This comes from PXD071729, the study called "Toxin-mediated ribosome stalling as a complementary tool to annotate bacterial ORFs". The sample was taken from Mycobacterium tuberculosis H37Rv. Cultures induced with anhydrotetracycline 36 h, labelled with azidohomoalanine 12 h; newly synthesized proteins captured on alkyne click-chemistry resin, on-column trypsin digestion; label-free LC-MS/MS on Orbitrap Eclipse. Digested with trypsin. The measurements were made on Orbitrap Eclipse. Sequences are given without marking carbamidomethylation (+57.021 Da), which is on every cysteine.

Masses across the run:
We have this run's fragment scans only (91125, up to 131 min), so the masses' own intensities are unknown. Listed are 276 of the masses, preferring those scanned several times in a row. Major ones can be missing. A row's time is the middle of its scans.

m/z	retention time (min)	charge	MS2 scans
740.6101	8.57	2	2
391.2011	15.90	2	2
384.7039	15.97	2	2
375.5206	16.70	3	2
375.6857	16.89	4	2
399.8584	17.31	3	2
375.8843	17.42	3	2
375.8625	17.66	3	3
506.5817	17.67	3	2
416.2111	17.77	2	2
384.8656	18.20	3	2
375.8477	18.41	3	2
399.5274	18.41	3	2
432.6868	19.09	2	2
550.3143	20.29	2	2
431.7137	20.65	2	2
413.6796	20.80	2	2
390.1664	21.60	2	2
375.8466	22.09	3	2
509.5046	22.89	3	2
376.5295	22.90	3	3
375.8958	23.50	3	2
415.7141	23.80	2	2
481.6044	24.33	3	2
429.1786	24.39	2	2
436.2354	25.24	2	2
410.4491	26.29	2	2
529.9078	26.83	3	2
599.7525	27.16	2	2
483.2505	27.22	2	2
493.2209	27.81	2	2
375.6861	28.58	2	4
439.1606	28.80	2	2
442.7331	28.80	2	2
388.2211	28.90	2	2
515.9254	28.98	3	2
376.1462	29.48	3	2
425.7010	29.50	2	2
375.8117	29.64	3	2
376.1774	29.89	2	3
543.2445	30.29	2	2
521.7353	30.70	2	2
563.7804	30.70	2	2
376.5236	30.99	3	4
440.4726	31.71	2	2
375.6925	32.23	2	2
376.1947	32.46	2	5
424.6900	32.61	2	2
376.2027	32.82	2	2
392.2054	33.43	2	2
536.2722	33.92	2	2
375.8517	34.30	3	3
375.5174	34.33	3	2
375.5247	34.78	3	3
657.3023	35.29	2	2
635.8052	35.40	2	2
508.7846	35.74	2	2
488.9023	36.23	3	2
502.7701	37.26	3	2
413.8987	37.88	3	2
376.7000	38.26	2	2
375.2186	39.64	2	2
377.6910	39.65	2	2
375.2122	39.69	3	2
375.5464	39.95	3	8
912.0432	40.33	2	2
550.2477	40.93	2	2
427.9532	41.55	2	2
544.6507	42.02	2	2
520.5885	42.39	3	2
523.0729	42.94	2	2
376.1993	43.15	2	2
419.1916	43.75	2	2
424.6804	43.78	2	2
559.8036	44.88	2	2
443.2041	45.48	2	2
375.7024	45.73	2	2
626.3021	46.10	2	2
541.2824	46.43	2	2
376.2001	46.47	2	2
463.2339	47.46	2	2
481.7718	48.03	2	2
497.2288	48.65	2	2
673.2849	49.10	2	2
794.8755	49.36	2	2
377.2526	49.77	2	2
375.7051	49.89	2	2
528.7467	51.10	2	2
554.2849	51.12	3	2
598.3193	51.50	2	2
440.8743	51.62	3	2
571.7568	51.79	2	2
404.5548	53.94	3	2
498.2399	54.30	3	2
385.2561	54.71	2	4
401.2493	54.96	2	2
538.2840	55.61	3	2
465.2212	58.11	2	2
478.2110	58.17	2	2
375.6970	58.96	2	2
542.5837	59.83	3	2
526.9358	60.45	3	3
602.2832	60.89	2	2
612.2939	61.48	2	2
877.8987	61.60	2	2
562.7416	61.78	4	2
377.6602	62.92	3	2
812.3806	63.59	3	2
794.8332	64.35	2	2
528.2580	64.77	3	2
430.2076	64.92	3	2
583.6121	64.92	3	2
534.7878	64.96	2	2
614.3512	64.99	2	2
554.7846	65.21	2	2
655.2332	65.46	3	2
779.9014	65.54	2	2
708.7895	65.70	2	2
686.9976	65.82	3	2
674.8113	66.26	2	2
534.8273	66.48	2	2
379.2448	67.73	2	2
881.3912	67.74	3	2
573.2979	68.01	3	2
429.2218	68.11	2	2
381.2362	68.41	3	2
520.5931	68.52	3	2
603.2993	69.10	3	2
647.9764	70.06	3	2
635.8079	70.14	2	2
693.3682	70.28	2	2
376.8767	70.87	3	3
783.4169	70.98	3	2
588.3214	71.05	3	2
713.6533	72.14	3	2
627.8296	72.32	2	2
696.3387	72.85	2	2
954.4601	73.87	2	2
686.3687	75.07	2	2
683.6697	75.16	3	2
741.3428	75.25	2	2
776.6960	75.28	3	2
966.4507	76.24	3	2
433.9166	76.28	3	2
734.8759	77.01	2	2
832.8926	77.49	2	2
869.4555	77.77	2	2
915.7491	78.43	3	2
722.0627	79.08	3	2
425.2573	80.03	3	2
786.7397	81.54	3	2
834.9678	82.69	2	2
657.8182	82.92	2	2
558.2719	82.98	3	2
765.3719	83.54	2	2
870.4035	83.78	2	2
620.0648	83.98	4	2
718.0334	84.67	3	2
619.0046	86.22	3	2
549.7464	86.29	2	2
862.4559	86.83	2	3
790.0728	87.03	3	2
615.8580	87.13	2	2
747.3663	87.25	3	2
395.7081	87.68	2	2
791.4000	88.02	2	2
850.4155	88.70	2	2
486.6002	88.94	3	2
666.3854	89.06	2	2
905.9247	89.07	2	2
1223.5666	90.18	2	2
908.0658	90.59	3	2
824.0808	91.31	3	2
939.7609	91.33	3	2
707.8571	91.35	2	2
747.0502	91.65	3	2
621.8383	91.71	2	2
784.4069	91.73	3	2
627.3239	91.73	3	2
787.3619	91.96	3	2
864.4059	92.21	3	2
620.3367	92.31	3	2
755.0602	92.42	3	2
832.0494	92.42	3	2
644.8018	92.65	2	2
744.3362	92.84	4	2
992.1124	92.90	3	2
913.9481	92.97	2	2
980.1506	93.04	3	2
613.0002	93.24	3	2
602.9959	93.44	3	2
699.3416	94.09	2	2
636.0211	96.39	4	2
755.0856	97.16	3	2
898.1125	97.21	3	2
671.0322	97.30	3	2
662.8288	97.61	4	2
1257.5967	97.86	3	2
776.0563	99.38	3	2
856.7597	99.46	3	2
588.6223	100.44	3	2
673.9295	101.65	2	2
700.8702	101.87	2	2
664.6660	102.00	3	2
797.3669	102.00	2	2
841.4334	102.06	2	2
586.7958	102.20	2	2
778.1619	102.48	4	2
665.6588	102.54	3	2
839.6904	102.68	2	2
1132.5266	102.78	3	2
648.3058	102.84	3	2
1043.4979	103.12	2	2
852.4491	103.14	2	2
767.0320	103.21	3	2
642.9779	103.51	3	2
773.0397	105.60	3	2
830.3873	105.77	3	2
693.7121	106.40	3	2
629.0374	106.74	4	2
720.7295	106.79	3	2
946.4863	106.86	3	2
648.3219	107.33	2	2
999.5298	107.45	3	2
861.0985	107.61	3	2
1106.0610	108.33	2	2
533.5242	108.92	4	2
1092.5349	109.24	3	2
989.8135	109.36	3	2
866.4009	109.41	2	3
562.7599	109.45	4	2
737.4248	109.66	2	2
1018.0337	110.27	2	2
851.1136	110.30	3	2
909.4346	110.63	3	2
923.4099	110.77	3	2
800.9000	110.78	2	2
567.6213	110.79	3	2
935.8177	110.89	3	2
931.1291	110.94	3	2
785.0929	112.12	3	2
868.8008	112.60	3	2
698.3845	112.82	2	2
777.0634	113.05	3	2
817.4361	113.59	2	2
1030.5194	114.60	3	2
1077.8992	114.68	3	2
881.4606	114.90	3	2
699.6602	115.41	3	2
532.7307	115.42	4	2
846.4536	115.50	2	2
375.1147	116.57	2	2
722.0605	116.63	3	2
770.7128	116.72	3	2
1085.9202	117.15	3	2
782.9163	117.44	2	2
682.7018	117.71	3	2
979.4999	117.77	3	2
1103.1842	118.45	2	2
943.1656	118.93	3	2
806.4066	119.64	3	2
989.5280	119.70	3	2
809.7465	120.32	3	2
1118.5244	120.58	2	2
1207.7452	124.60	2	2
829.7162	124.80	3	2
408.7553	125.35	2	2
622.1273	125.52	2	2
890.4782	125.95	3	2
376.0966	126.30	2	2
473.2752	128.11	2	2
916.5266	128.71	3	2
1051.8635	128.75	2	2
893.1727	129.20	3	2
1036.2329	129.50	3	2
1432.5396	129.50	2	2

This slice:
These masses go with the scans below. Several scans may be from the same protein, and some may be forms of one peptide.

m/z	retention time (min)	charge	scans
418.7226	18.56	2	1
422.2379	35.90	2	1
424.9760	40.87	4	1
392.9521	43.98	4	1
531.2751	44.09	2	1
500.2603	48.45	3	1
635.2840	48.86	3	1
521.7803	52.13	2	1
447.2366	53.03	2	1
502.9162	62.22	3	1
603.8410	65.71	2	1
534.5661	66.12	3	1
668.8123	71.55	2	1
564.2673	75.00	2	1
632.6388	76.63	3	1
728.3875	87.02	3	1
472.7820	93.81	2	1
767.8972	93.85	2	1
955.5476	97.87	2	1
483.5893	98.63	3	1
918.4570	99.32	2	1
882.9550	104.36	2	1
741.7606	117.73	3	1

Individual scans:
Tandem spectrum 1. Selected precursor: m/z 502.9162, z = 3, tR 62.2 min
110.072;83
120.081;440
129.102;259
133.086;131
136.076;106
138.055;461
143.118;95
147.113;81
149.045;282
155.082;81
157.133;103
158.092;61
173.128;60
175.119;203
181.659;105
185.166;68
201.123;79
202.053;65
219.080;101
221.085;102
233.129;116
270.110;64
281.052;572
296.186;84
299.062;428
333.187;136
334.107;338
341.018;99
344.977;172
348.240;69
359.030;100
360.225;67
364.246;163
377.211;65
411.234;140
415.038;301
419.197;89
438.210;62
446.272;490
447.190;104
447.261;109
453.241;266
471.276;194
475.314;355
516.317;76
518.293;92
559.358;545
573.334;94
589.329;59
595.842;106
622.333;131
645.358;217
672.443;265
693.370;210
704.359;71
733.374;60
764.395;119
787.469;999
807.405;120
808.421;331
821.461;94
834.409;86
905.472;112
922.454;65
Peak labels: [(147.113, "y1 +K"), (360.225, "y4 +AAA"), (447.261, "y5 +S"), (518.293, "y6 +A"), (589.329, "y7 +A"), (704.359, "y8 +D"), (922.454, "y10 +FA"), (129.102, "y1-H2O"), (201.123, "y2-NH3"), (110.072, "imm. H"), (120.081, "imm. F")]
Candidates, best first:
1) FGATHAFADAASAAAK	90%
Source protein: Putative alcohol dehydrogenase D (adhD, P9WQB9)
Another precursor seems to contribute: AM[Oxidation]DLILTGR, 2+, precursor 503.27. Ions: y1 175.119, b2 219.080, y3 333.187, b3 334.107, y4 446.272, b4 447.190, y5 559.358, y6 672.443, y7 787.469

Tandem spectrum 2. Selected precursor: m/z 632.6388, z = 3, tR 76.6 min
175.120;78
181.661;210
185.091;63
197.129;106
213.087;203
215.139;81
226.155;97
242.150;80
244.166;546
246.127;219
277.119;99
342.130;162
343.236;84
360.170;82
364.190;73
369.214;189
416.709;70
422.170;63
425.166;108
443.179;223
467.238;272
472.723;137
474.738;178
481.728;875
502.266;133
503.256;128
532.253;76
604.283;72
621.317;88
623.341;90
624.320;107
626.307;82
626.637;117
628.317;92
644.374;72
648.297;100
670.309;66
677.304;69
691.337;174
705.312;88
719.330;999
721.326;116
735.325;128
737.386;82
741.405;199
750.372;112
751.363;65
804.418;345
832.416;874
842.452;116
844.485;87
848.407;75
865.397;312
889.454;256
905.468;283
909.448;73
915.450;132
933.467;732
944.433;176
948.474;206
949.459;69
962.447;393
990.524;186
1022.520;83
Peak labels: no ion series assigned
Candidates, best first: no reliable match

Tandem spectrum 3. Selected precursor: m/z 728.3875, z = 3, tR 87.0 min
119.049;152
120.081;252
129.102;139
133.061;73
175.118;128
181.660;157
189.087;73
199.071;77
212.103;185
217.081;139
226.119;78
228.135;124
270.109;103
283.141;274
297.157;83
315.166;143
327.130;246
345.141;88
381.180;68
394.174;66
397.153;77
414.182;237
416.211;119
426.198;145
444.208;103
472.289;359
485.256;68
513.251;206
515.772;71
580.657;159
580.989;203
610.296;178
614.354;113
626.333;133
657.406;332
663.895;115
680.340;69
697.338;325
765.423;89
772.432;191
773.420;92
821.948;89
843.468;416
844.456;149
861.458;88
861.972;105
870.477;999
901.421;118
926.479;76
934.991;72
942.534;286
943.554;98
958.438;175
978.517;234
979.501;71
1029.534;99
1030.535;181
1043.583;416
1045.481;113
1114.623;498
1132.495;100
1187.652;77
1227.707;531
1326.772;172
Peak labels: [(175.118, "y1 +R"), (472.289, "y4 +PVT"), (657.406, "y6 +GK"), (772.432, "y7 +D"), (843.468, "y8 +A"), (942.534, "y9 +V"), (1043.583, "y10 +T"), (1114.623, "y11 +A"), (1227.707, "y12 +L"), (614.354, "y12 2+"), (1326.772, "y13 +V"), (663.895, "y13 2+"), (821.948, "y16 2+ +NAM"), (870.477, "y17 2+ +P"), (934.991, "y18 2+ +E"), (978.517, "y19 2+ +S"), (228.135, "b3 +AGV"), (315.166, "b4 +S"), (444.208, "b5 +E"), (861.972, "y17-NH3 2+"), (926.479, "y18-NH3 2+"), (297.157, "b4-H2O"), (426.198, "b5-H2O"), (416.211, "a5"), (189.087, "internal SE-CO"), (199.071, "internal SE-H2O"), (212.103, "internal PN"), (217.081, "internal SE"), (283.141, "internal PNA"), (414.182, "internal PNAM"), (513.251, "internal PNAMV"), (626.333, "internal PNAMVL")]
Candidates, best first:
1) AGVSEPNAMVLATVADGKPVTR	99%
Source protein: Pyridoxine 5'-phosphate oxidase (pdxH, P9WIJ1)

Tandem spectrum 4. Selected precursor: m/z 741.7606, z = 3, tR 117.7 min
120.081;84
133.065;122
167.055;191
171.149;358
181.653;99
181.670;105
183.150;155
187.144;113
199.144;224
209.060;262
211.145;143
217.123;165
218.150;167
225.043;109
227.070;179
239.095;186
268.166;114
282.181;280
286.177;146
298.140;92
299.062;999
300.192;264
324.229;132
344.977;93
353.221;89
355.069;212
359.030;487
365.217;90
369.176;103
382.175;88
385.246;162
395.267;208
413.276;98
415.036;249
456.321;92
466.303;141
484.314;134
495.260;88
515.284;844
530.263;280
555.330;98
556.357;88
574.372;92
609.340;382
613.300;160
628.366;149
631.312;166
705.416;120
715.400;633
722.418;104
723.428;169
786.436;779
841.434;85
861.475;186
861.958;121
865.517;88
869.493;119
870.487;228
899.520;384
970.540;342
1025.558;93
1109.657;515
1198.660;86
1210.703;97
Peak labels: [(218.150, "y2 +AK"), (515.284, "y5 +PAE"), (628.366, "y6 +L"), (715.400, "y7 +S"), (786.436, "y8 +A"), (899.520, "y9 +L"), (1109.657, "y11 +PL"), (555.330, "y11 2+"), (1210.703, "y12 +T"), (870.487, "y17 2+"), (199.144, "b2 +VV"), (300.192, "b3 +T"), (413.276, "b4 +I"), (484.314, "b5 +A"), (861.475, "y17-H2O 2+"), (282.181, "b3-H2O"), (395.267, "b4-H2O"), (466.303, "b5-H2O"), (171.149, "a2"), (456.321, "a5"), (183.150, "internal PL-CO"), (211.145, "internal PL"), (268.166, "internal PGL"), (286.177, "internal TIA"), (298.140, "internal PAE"), (324.229, "internal PLL"), (369.176, "internal PAEA"), (385.246, "internal VTIA"), (530.263, "internal PGLFD"), (631.312, "internal PGLFDT"), (120.081, "imm. F")]
Candidates, best first:
1) VVTIAPGLFDTPLLASLPAEAK	99%
Source protein: Uncharacterized oxidoreductase Rv1144 (Rv1144, P9WGQ7)

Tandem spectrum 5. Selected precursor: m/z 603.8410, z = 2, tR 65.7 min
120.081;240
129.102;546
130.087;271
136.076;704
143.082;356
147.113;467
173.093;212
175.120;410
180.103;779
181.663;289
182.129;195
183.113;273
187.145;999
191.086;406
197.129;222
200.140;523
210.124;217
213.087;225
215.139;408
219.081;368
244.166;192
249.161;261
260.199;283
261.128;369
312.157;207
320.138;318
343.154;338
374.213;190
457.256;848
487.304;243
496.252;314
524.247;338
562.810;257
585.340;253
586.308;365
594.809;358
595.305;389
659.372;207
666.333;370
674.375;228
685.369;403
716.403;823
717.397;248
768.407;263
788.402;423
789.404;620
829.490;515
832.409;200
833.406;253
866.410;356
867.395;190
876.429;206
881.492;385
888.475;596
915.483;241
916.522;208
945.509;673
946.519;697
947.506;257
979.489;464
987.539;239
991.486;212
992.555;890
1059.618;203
Peak labels: [(147.113, "y1 +K"), (659.372, "y7"), (716.403, "y8 +G"), (829.490, "y9 +L"), (992.555, "y10 +Y"), (215.139, "b2 +TL"), (129.102, "y1-H2O"), (130.087, "y1-NH3"), (585.340, "y6-NH3"), (197.129, "b2-H2O"), (789.404, "b8-H2O"), (187.145, "a2"), (136.076, "imm. Y")]
Candidates, best first:
1) TLYLGGTTGPVK	90%
Source protein: Uncharacterized MFS-type transporter EfpA (efpA, P9WJY5)

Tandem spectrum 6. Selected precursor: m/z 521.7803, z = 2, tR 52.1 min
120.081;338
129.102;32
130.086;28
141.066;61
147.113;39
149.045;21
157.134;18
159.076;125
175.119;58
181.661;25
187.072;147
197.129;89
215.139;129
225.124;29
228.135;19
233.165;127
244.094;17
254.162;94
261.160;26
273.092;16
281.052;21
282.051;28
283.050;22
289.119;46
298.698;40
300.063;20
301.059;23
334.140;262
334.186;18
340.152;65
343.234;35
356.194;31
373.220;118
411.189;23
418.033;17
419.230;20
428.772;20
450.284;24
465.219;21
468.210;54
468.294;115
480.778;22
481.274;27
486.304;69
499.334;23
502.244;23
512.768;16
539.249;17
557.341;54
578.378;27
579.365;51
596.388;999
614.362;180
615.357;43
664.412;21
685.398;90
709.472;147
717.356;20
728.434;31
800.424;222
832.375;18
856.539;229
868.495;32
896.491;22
Peak labels: [(175.119, "y1 +R"), (373.220, "y3 +PT"), (486.304, "y4 +L"), (557.341, "y5 +A"), (614.362, "y6 +G"), (685.398, "y7 +A"), (800.424, "y8 +D"), (356.194, "y3-NH3"), (468.294, "y4-H2O"), (896.491, "y9-NH3"), (225.124, "b2-H2O"), (340.152, "b3-H2O"), (411.189, "b4-H2O"), (468.210, "b5-H2O"), (539.249, "b6-H2O"), (215.139, "a2"), (244.094, "internal DAG")]
Candidates, best first:
1) EIDAGALPTR	99%
Source protein: 3-ketosteroid-9-alpha-monooxygenase, oxygenase component (kshA, P71875)
Another precursor seems to contribute: GEFIPRPVK, 2+, precursor 521.81. Ions: y1 147.113, b2 187.072, b3 334.140, y3 343.234, y4 499.334, y5 596.388, y6 709.472, y7 856.539

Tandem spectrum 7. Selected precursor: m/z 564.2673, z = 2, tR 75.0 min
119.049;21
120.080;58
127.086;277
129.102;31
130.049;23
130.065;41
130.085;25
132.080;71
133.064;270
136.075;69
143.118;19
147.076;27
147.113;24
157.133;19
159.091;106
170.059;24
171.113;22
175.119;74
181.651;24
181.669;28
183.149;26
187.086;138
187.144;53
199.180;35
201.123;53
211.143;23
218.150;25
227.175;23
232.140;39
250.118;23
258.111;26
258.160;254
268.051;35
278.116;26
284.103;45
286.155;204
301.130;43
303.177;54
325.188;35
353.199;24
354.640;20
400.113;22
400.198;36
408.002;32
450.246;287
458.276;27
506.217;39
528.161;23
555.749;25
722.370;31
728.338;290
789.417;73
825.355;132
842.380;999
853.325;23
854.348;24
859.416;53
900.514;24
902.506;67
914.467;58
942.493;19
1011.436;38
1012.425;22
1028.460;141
Peak labels: [(175.119, "y1 +R"), (232.140, "y2 +G"), (303.177, "y3 +A"), (450.246, "y4 +F"), (728.338, "y6 +YD"), (842.380, "y7 +N"), (1028.460, "y8 +W"), (286.155, "b2 +VW"), (400.198, "b3 +N"), (825.355, "b6 +YDF"), (1011.436, "y8-NH3"), (506.217, "y8-NH3 2+"), (258.160, "a2"), (555.749, "prec-NH3 2+"), (250.118, "internal NY-CO"), (278.116, "internal NY"), (301.130, "internal WN"), (120.080, "imm. F"), (136.075, "imm. Y"), (159.091, "imm. W")]
Candidates, best first:
1) VWNYDFAGR	99%
Source protein: Transcriptional regulatory protein TrcR (trcR, L7N689)

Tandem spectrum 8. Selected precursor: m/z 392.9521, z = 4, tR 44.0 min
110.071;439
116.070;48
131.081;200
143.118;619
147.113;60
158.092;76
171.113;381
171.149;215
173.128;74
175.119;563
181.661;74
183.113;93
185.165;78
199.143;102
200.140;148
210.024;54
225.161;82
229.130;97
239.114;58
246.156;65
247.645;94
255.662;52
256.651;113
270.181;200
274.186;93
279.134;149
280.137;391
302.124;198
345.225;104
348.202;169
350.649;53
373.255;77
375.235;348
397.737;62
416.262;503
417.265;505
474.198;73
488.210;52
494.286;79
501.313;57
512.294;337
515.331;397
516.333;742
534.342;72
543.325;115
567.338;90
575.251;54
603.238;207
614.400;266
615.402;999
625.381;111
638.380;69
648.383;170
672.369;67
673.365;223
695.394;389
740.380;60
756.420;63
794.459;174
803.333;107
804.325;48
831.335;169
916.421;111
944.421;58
Peak labels: [(175.119, "y1 +R"), (274.186, "y2 +V"), (375.235, "y3 +T"), (512.294, "y4 +H"), (256.651, "y4 2+"), (625.381, "y5 +I"), (756.420, "y6 +M"), (944.421, "b8"), (158.092, "y1-NH3"), (494.286, "y4-H2O"), (247.645, "y4-H2O 2+"), (916.421, "a8"), (110.071, "imm. H")]
Candidates, best first:
1) IDSDREPMIHTVR	99%
Source protein: Transcriptional regulatory protein TrcR (trcR, L7N689)
Another precursor seems to contribute: AVVVAVAR, 2+, precursor 392.76. Ions: b2 171.113, y2 246.156, b3 270.181, y3 345.225, y4 416.262, y5 515.331, y6 614.400

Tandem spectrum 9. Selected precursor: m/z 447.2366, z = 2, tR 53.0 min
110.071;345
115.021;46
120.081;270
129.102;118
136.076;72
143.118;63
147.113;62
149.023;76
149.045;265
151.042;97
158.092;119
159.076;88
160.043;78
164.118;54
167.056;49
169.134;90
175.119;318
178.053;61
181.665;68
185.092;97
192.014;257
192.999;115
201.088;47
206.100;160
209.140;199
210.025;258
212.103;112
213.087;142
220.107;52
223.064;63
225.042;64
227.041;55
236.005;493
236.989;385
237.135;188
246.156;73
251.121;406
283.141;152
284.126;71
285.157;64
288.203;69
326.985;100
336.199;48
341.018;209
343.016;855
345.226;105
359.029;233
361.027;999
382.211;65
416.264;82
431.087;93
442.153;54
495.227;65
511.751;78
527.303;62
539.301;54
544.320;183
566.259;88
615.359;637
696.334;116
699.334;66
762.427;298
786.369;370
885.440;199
Peak labels: [(175.119, "y1 +R"), (288.203, "y2 +L"), (416.264, "y3 +Q"), (544.320, "y4 +Q"), (615.359, "y5 +A"), (762.427, "y6 +F"), (158.092, "y1-NH3"), (251.121, "a2"), (120.081, "imm. F")]
Candidates, best first:
1) MFAQQLR	99%
Source protein: Low molecular weight protein-tyrosine phosphatase A (ptpA, P9WIA1)

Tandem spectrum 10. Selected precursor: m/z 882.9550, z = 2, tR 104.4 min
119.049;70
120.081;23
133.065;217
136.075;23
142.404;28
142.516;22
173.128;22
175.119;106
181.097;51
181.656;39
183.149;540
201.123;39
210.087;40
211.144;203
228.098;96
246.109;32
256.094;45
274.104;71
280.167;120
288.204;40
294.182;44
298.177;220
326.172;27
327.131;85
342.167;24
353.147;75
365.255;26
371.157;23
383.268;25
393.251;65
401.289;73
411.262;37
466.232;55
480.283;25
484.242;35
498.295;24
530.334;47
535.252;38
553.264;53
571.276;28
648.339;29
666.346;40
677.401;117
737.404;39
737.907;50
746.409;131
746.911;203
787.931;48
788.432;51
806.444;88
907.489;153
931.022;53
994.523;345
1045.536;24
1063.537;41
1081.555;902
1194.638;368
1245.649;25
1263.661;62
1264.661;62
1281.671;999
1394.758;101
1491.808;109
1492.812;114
Peak labels: [(175.119, "y1 +R"), (288.204, "y2 +L"), (401.289, "y3 +L"), (530.334, "y4 +E"), (677.401, "y5 +F"), (806.444, "y6 +E"), (907.489, "y7 +T"), (994.523, "y8 +S"), (1081.555, "y9 +S"), (1194.638, "y10 +L"), (1281.671, "y11 +S"), (1394.758, "y12 +I"), (1491.808, "y13 +P"), (746.409, "y13 2+"), (274.104, "b3 +DGT"), (371.157, "b4 +P"), (484.242, "b5 +I"), (571.276, "b6 +S"), (788.432, "y6-H2O"), (1063.537, "y9-H2O"), (1263.661, "y11-H2O"), (737.404, "y13-H2O 2+"), (787.931, "y14-H2O 2+"), (256.094, "b3-H2O"), (353.147, "b4-H2O"), (466.232, "b5-H2O"), (553.264, "b6-H2O"), (666.346, "b7-H2O"), (246.109, "a3"), (173.128, "internal IS-CO"), (183.149, "internal PI-CO"), (201.123, "internal IS"), (211.144, "internal PI"), (280.167, "internal PIS-H2O"), (298.177, "internal PIS"), (411.262, "internal PISL"), (498.295, "internal PISLS"), (120.081, "imm. F"), (737.907, "y13-H2O 2+ isotope"), (746.911, "y13 2+ isotope"), (1264.661, "y11-H2O isotope"), (1492.812, "y13 isotope")]
Candidates, best first:
1) DGTPISLSSTEFELLR	99%
Source protein: Transcriptional regulatory protein TrcR (trcR, L7N689)

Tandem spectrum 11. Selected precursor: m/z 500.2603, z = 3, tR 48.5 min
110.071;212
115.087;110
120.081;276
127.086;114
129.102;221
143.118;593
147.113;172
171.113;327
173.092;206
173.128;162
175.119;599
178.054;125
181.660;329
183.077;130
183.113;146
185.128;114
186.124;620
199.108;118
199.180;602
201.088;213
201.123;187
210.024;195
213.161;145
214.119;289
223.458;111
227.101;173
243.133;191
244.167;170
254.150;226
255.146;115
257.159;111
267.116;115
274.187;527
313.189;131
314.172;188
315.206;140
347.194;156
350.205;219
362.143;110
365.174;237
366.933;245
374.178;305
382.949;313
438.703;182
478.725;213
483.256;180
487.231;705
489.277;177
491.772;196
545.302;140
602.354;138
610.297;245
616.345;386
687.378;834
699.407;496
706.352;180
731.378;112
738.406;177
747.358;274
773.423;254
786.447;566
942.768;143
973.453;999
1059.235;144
Peak labels: [(175.119, "y1 +R"), (610.297, "y6"), (747.358, "y7 +H"), (374.178, "y7 2+"), (438.703, "y8 2+ +E"), (973.453, "y9 +P"), (487.231, "y9 2+"), (365.174, "y7-H2O 2+"), (199.180, "a2"), (314.172, "internal IEA"), (110.071, "imm. H")]
Candidates, best first:
1) IIEAVPEHTGGGYR	90%
Source protein: HTH hxlR-type domain-containing protein (Rv1725c, P71983)

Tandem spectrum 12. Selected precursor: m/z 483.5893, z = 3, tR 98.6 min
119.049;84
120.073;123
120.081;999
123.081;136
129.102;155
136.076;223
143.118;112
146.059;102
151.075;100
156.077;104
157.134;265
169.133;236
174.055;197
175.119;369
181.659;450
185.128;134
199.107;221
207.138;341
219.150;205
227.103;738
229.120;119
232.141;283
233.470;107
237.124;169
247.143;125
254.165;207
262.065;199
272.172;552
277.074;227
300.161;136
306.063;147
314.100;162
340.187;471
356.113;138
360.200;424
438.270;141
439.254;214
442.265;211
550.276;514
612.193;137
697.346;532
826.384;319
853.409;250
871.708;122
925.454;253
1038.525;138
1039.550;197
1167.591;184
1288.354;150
Peak labels: [(175.119, "y1 +R"), (232.141, "y2 +G"), (360.200, "y3 +Q"), (550.276, "y4 +W[Trp->Kynurenin]"), (697.346, "y5 +F"), (826.384, "y6 +E"), (925.454, "y7 +V"), (1038.525, "y8 +I"), (1167.591, "y9 +E"), (185.128, "b2 +IA"), (157.134, "a2"), (340.187, "internal PEI"), (439.254, "internal PEIV"), (120.081, "imm. F")]
Candidates, best first:
1) IAPEIVEFW[Trp->Kynurenin]QGR	90%
Source protein: Pyridoxine 5'-phosphate oxidase (pdxH, P9WIJ1)

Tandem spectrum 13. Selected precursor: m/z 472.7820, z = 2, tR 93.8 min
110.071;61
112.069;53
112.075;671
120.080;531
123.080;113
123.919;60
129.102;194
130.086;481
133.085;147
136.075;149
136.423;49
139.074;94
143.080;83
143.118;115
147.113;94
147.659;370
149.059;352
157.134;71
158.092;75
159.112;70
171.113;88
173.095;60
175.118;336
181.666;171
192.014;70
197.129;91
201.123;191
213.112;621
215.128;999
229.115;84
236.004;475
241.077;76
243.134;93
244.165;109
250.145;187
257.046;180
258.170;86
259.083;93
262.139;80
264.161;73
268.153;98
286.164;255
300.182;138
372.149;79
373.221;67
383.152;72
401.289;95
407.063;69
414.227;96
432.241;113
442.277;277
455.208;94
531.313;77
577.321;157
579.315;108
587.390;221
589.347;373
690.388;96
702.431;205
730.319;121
Peak labels: [(175.118, "y1 +R"), (442.277, "y4 +GPL"), (589.347, "y5 +F"), (702.431, "y6 +L"), (243.134, "b2 +EL"), (158.092, "y1-NH3"), (120.080, "imm. F")]
Candidates, best first:
1) ELLFGPLR	95%
Source protein: HTH hxlR-type domain-containing protein (Rv1725c, P71983)

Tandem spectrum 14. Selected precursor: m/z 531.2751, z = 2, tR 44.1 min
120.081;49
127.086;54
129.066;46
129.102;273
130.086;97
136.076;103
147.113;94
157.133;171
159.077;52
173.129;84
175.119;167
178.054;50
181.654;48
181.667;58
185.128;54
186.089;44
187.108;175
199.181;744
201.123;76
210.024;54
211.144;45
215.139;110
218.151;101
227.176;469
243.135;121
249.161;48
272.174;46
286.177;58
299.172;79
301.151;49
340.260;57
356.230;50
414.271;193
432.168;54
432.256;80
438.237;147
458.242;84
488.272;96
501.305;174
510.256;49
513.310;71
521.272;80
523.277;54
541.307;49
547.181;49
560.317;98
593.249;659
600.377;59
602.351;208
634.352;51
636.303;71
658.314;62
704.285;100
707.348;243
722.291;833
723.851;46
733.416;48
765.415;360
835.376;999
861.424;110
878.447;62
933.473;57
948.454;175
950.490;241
Peak labels: [(175.119, "y1 +R"), (593.249, "y5"), (722.291, "y6 +E"), (835.376, "y7 +I"), (948.454, "y8 +L"), (227.176, "b2 +IL"), (340.260, "b3 +I"), (432.168, "y3-NH3"), (704.285, "y6-H2O"), (199.181, "a2"), (215.139, "internal IE-CO"), (243.135, "internal IE")]
Candidates, best first:
1) ILIEGSNCR	99%
Source protein: 3-ketosteroid-9-alpha-monooxygenase, oxygenase component (kshA, P71875)

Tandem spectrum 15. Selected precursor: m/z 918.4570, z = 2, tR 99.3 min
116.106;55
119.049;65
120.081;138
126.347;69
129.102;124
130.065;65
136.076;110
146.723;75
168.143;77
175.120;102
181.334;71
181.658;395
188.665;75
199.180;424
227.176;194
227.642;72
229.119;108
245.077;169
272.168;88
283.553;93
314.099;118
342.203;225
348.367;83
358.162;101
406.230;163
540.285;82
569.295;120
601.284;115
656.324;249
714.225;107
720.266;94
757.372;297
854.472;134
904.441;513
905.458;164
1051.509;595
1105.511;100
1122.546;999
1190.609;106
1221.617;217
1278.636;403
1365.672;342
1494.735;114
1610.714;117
Peak labels: [(406.230, "y4"), (569.295, "y5 +Y"), (656.324, "y6 +S"), (757.372, "y7 +T"), (904.441, "y8 +F"), (1051.509, "y9 +F"), (1122.546, "y10 +A"), (1221.617, "y11 +V"), (1278.636, "y12 +G"), (1365.672, "y13 +S"), (227.176, "b2 +IL"), (342.203, "b3 +D"), (129.102, "y1-H2O"), (1105.511, "y10-NH3"), (199.180, "a2"), (229.119, "internal LD"), (245.077, "internal DE"), (358.162, "internal LDE"), (120.081, "imm. F"), (136.076, "imm. Y")]
Candidates, best first:
1) ILDESGVAFFTSYTSAK	99%
Source protein: Pyridoxine 5'-phosphate oxidase (pdxH, P9WIJ1)

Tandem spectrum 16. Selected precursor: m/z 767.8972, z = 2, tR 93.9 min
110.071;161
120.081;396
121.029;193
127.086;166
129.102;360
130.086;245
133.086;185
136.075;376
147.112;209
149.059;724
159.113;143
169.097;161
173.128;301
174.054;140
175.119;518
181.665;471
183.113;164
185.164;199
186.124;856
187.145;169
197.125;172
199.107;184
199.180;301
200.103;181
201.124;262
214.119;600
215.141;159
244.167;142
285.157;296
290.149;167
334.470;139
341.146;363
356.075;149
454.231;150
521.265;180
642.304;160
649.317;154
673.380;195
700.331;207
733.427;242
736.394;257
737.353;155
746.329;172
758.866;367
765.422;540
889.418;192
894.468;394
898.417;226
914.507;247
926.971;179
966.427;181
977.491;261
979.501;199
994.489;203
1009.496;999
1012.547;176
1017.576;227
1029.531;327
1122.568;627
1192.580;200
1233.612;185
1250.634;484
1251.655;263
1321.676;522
Peak labels: [(175.119, "y1 +R"), (765.422, "y7"), (894.468, "y8 +E"), (1009.496, "y9 +D"), (1122.568, "y10 +L"), (1250.634, "y11 +Q"), (1321.676, "y12 +A"), (214.119, "b2 +NV"), (285.157, "b3 +A"), (1233.612, "y11-NH3"), (186.124, "a2"), (120.081, "imm. F")]
Candidates, best first:
1) NVAQLDEFATLASR	99%
Source protein: Mycofactocin maturase MftC (mftC, P9WJ79)

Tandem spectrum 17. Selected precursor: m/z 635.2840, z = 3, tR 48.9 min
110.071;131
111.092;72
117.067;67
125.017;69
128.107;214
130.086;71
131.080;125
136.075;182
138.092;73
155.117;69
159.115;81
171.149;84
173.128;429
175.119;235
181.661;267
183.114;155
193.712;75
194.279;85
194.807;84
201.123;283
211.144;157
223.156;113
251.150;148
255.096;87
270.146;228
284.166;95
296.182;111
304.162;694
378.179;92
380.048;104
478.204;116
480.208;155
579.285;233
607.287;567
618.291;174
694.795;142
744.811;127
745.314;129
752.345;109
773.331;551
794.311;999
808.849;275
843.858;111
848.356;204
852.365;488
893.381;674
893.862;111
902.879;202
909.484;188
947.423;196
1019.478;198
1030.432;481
Peak labels: [(175.119, "y1 +R"), (304.162, "y2 +E"), (794.311, "y7"), (893.381, "y8 +V"), (1030.432, "y9 +H"), (744.811, "y13 2+"), (773.331, "y14 2+ +G"), (808.849, "y15 2+ +A"), (852.365, "y16 2+ +S"), (902.879, "y17 2+ +T"), (201.123, "b2 +VT"), (843.858, "y16-NH3 2+"), (183.114, "b2-H2O"), (270.146, "b3-H2O"), (173.128, "a2"), (110.071, "imm. H"), (745.314, "y13 2+ isotope")]
Candidates, best first:
1) VTSAGTGNWHVGSCADER	99%
Source protein: Low molecular weight protein-tyrosine phosphatase A (ptpA, P9WIA1)

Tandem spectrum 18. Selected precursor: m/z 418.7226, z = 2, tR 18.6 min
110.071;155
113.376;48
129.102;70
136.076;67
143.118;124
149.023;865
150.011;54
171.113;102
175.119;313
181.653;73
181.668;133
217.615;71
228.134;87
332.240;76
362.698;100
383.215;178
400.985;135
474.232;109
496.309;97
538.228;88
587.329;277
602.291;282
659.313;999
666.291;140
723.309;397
Peak labels: no ion series assigned
Candidates, best first: no reliable match

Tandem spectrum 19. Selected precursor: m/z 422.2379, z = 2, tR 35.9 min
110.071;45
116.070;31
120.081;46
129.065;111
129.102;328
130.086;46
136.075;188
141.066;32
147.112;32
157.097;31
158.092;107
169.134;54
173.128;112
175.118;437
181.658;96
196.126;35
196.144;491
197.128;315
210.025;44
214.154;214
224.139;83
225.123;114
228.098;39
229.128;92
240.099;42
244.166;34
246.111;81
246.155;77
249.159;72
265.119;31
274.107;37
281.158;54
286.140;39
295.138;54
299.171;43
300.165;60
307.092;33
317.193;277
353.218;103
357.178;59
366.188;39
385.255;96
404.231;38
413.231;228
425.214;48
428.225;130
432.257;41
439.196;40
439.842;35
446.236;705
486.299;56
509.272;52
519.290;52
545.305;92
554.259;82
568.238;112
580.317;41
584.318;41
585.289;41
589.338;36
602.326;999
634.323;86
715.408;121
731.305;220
Peak labels: [(175.118, "y1 +R"), (246.155, "y2 +A"), (317.193, "y3 +A"), (446.236, "y4 +E"), (545.305, "y5 +V"), (602.326, "y6 +G"), (715.408, "y7 +L"), (299.171, "b3 +QLG"), (158.092, "y1-NH3"), (229.128, "y2-NH3"), (300.165, "y3-NH3"), (428.225, "y4-H2O"), (584.318, "y6-H2O"), (224.139, "b2-H2O"), (225.123, "b2-NH3"), (281.158, "b3-H2O"), (509.272, "b5-H2O"), (214.154, "a2"), (413.231, "prec-H2O 2+"), (129.102, "internal GV-CO"), (157.097, "internal GV"), (286.140, "internal GVE"), (357.178, "internal GVEA")]
Candidates, best first:
1) QLGVEAAR	99%
Source protein: Low molecular weight protein-tyrosine phosphatase A (ptpA, P9WIA1)

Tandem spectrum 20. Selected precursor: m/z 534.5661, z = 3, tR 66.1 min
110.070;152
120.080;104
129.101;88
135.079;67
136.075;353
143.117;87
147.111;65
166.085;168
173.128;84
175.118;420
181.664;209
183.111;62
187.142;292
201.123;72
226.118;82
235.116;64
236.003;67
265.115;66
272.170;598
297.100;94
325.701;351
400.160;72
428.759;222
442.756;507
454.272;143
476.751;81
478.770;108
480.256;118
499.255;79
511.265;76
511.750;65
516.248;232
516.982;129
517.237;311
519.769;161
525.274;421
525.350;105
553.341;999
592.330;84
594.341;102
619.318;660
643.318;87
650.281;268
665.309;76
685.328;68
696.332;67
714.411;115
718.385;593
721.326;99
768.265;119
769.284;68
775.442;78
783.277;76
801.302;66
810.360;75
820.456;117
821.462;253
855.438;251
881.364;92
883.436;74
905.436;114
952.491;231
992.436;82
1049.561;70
Peak labels: no ion series assigned
Candidates, best first: no reliable match

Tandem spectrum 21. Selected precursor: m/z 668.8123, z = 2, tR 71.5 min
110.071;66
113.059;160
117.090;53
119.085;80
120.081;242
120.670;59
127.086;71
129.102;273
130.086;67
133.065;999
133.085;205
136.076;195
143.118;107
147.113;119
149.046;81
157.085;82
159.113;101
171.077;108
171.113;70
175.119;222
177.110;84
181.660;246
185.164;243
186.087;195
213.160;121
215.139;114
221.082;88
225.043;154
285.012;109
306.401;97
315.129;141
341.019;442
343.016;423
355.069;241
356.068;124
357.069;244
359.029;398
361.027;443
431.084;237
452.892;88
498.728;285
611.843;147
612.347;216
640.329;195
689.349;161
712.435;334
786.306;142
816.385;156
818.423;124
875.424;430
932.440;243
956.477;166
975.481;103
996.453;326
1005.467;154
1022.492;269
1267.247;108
Peak labels: [(147.113, "y1 +K"), (689.349, "y6"), (875.424, "y7 +W"), (1022.492, "y8 +F"), (186.087, "b2 +AN"), (315.129, "b3 +E"), (129.102, "y1-H2O"), (130.086, "y1-NH3"), (1005.467, "y8-NH3"), (120.081, "imm. F")]
Candidates, best first:
1) ANEFWNAEVEK	99%
Source protein: 3-ketosteroid-9-alpha-monooxygenase, oxygenase component (kshA, P71875)

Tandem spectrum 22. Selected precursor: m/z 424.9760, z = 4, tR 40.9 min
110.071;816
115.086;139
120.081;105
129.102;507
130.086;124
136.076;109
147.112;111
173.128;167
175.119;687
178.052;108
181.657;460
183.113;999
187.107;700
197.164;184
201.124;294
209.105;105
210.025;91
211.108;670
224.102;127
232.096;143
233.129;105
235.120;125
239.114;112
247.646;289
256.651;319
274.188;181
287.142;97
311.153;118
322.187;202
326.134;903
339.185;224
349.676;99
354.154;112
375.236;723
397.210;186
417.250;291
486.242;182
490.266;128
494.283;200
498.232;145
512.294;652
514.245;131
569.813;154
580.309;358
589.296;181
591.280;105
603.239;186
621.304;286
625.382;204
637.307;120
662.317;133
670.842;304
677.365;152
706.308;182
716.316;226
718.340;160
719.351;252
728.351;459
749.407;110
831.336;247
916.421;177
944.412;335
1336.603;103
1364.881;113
Relative to scan 8, this peptide measures about 128.10 Da heavier. Shared peaks include scan 8's y1, y2, y3, y4, y4 2+ and y5.
Peak labels: [(175.119, "y1 +R"), (274.188, "y2 +V"), (375.236, "y3 +T"), (512.294, "y4 +H"), (256.651, "y4 2+"), (625.382, "y5 +I"), (569.813, "y9 2+"), (670.842, "y11 2+ +SD"), (728.351, "y12 2+ +D"), (494.283, "y4-H2O"), (247.646, "y4-H2O 2+"), (719.351, "y12-H2O 2+"), (349.676, "b6-NH3 2+"), (498.232, "internal DREP"), (514.245, "internal REPM"), (110.071, "imm. H")]
Candidates, best first:
1) KIDSDREPMIHTVR	99%
Source protein: Transcriptional regulatory protein TrcR (trcR, L7N689)

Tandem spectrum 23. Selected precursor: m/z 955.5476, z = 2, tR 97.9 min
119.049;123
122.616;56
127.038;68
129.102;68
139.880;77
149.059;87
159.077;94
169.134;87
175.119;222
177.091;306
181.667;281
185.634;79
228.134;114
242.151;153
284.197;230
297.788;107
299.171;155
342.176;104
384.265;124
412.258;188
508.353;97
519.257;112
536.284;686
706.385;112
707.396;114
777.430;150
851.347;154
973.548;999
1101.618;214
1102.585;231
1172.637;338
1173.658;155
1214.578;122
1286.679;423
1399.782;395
Peak labels: [(175.119, "y1 +R"), (536.284, "y4 +PTY"), (706.385, "y6 +GI"), (777.430, "y7 +A"), (973.548, "y9 +PV"), (1101.618, "y10 +Q"), (1172.637, "y11 +A"), (1286.679, "y12 +N"), (1399.782, "y13 +L"), (284.197, "b3 +AVL"), (412.258, "b5 +AG"), (519.257, "y4-NH3"), (228.134, "internal LN"), (242.151, "internal LAG"), (299.171, "internal LNA")]
Candidates, best first:
1) AVLAGVLNAQPVAGIPTYR	99%
Source protein: Uncharacterized aminopeptidase Rv1333 (Rv1333, P9WM23)

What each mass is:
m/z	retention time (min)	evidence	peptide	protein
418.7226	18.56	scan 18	not assigned	-
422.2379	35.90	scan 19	QLGVEAAR	ptpA
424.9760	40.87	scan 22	KIDSDREPMIHTVR	trcR
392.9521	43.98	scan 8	IDSDREPMIHTVR	trcR
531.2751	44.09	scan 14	ILIEGSNCR	kshA
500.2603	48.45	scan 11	IIEAVPEHTGGGYR	HTH hxlR-type domain-containing protein (P71983)
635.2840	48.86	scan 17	VTSAGTGNWHVGSCADER	ptpA
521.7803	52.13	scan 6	EIDAGALPTR	kshA
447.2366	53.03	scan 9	MFAQQLR	ptpA
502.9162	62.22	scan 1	FGATHAFADAASAAAK	adhD
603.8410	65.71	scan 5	TLYLGGTTGPVK	efpA
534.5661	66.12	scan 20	not assigned	-
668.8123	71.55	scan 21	ANEFWNAEVEK	kshA
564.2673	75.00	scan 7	VWNYDFAGR	trcR
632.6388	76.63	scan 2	not assigned	-
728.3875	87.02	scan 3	AGVSEPNAMVLATVADGKPVTR	pdxH
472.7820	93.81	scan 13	ELLFGPLR	HTH hxlR-type domain-containing protein (P71983)
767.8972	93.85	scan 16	NVAQLDEFATLASR	mftC
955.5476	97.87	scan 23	AVLAGVLNAQPVAGIPTYR	Rv1333
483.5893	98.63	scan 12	IAPEIVEFW[Trp->Kynurenin]QGR	pdxH
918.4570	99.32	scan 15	ILDESGVAFFTSYTSAK	pdxH
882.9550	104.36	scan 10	DGTPISLSSTEFELLR	trcR
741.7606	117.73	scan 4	VVTIAPGLFDTPLLASLPAEAK	Rv1144

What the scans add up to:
- Scans 3, 12 and 15: 3 peptides of Pyridoxine 5'-phosphate oxidase (pdxH, P9WIJ1). These scans cover residues 55-76, 82-98 and 193-204 of its 224 residues.
- Scans 6, 14 and 21: 3 peptides of 3-ketosteroid-9-alpha-monooxygenase, oxygenase component (kshA, P71875). These scans cover residues 12-21, 162-170 and 360-370 of its 386 residues.
- Scans 7, 8, 10 and 22: 4 peptides of Transcriptional regulatory protein TrcR (trcR, L7N689). These scans cover residues 178-193, 212-220 and 234-247 of its 257 residues.
- Scans 9, 17 and 19: 3 peptides of Low molecular weight protein-tyrosine phosphatase A (ptpA, P9WIA1). These scans cover residues 24-30, 40-57 and 99-106 of its 163 residues.
- Scans 11 and 13: 2 peptides of HTH hxlR-type domain-containing protein (Rv1725c, P71983). These scans cover residues 28-35 and 63-76 of its 236 residues.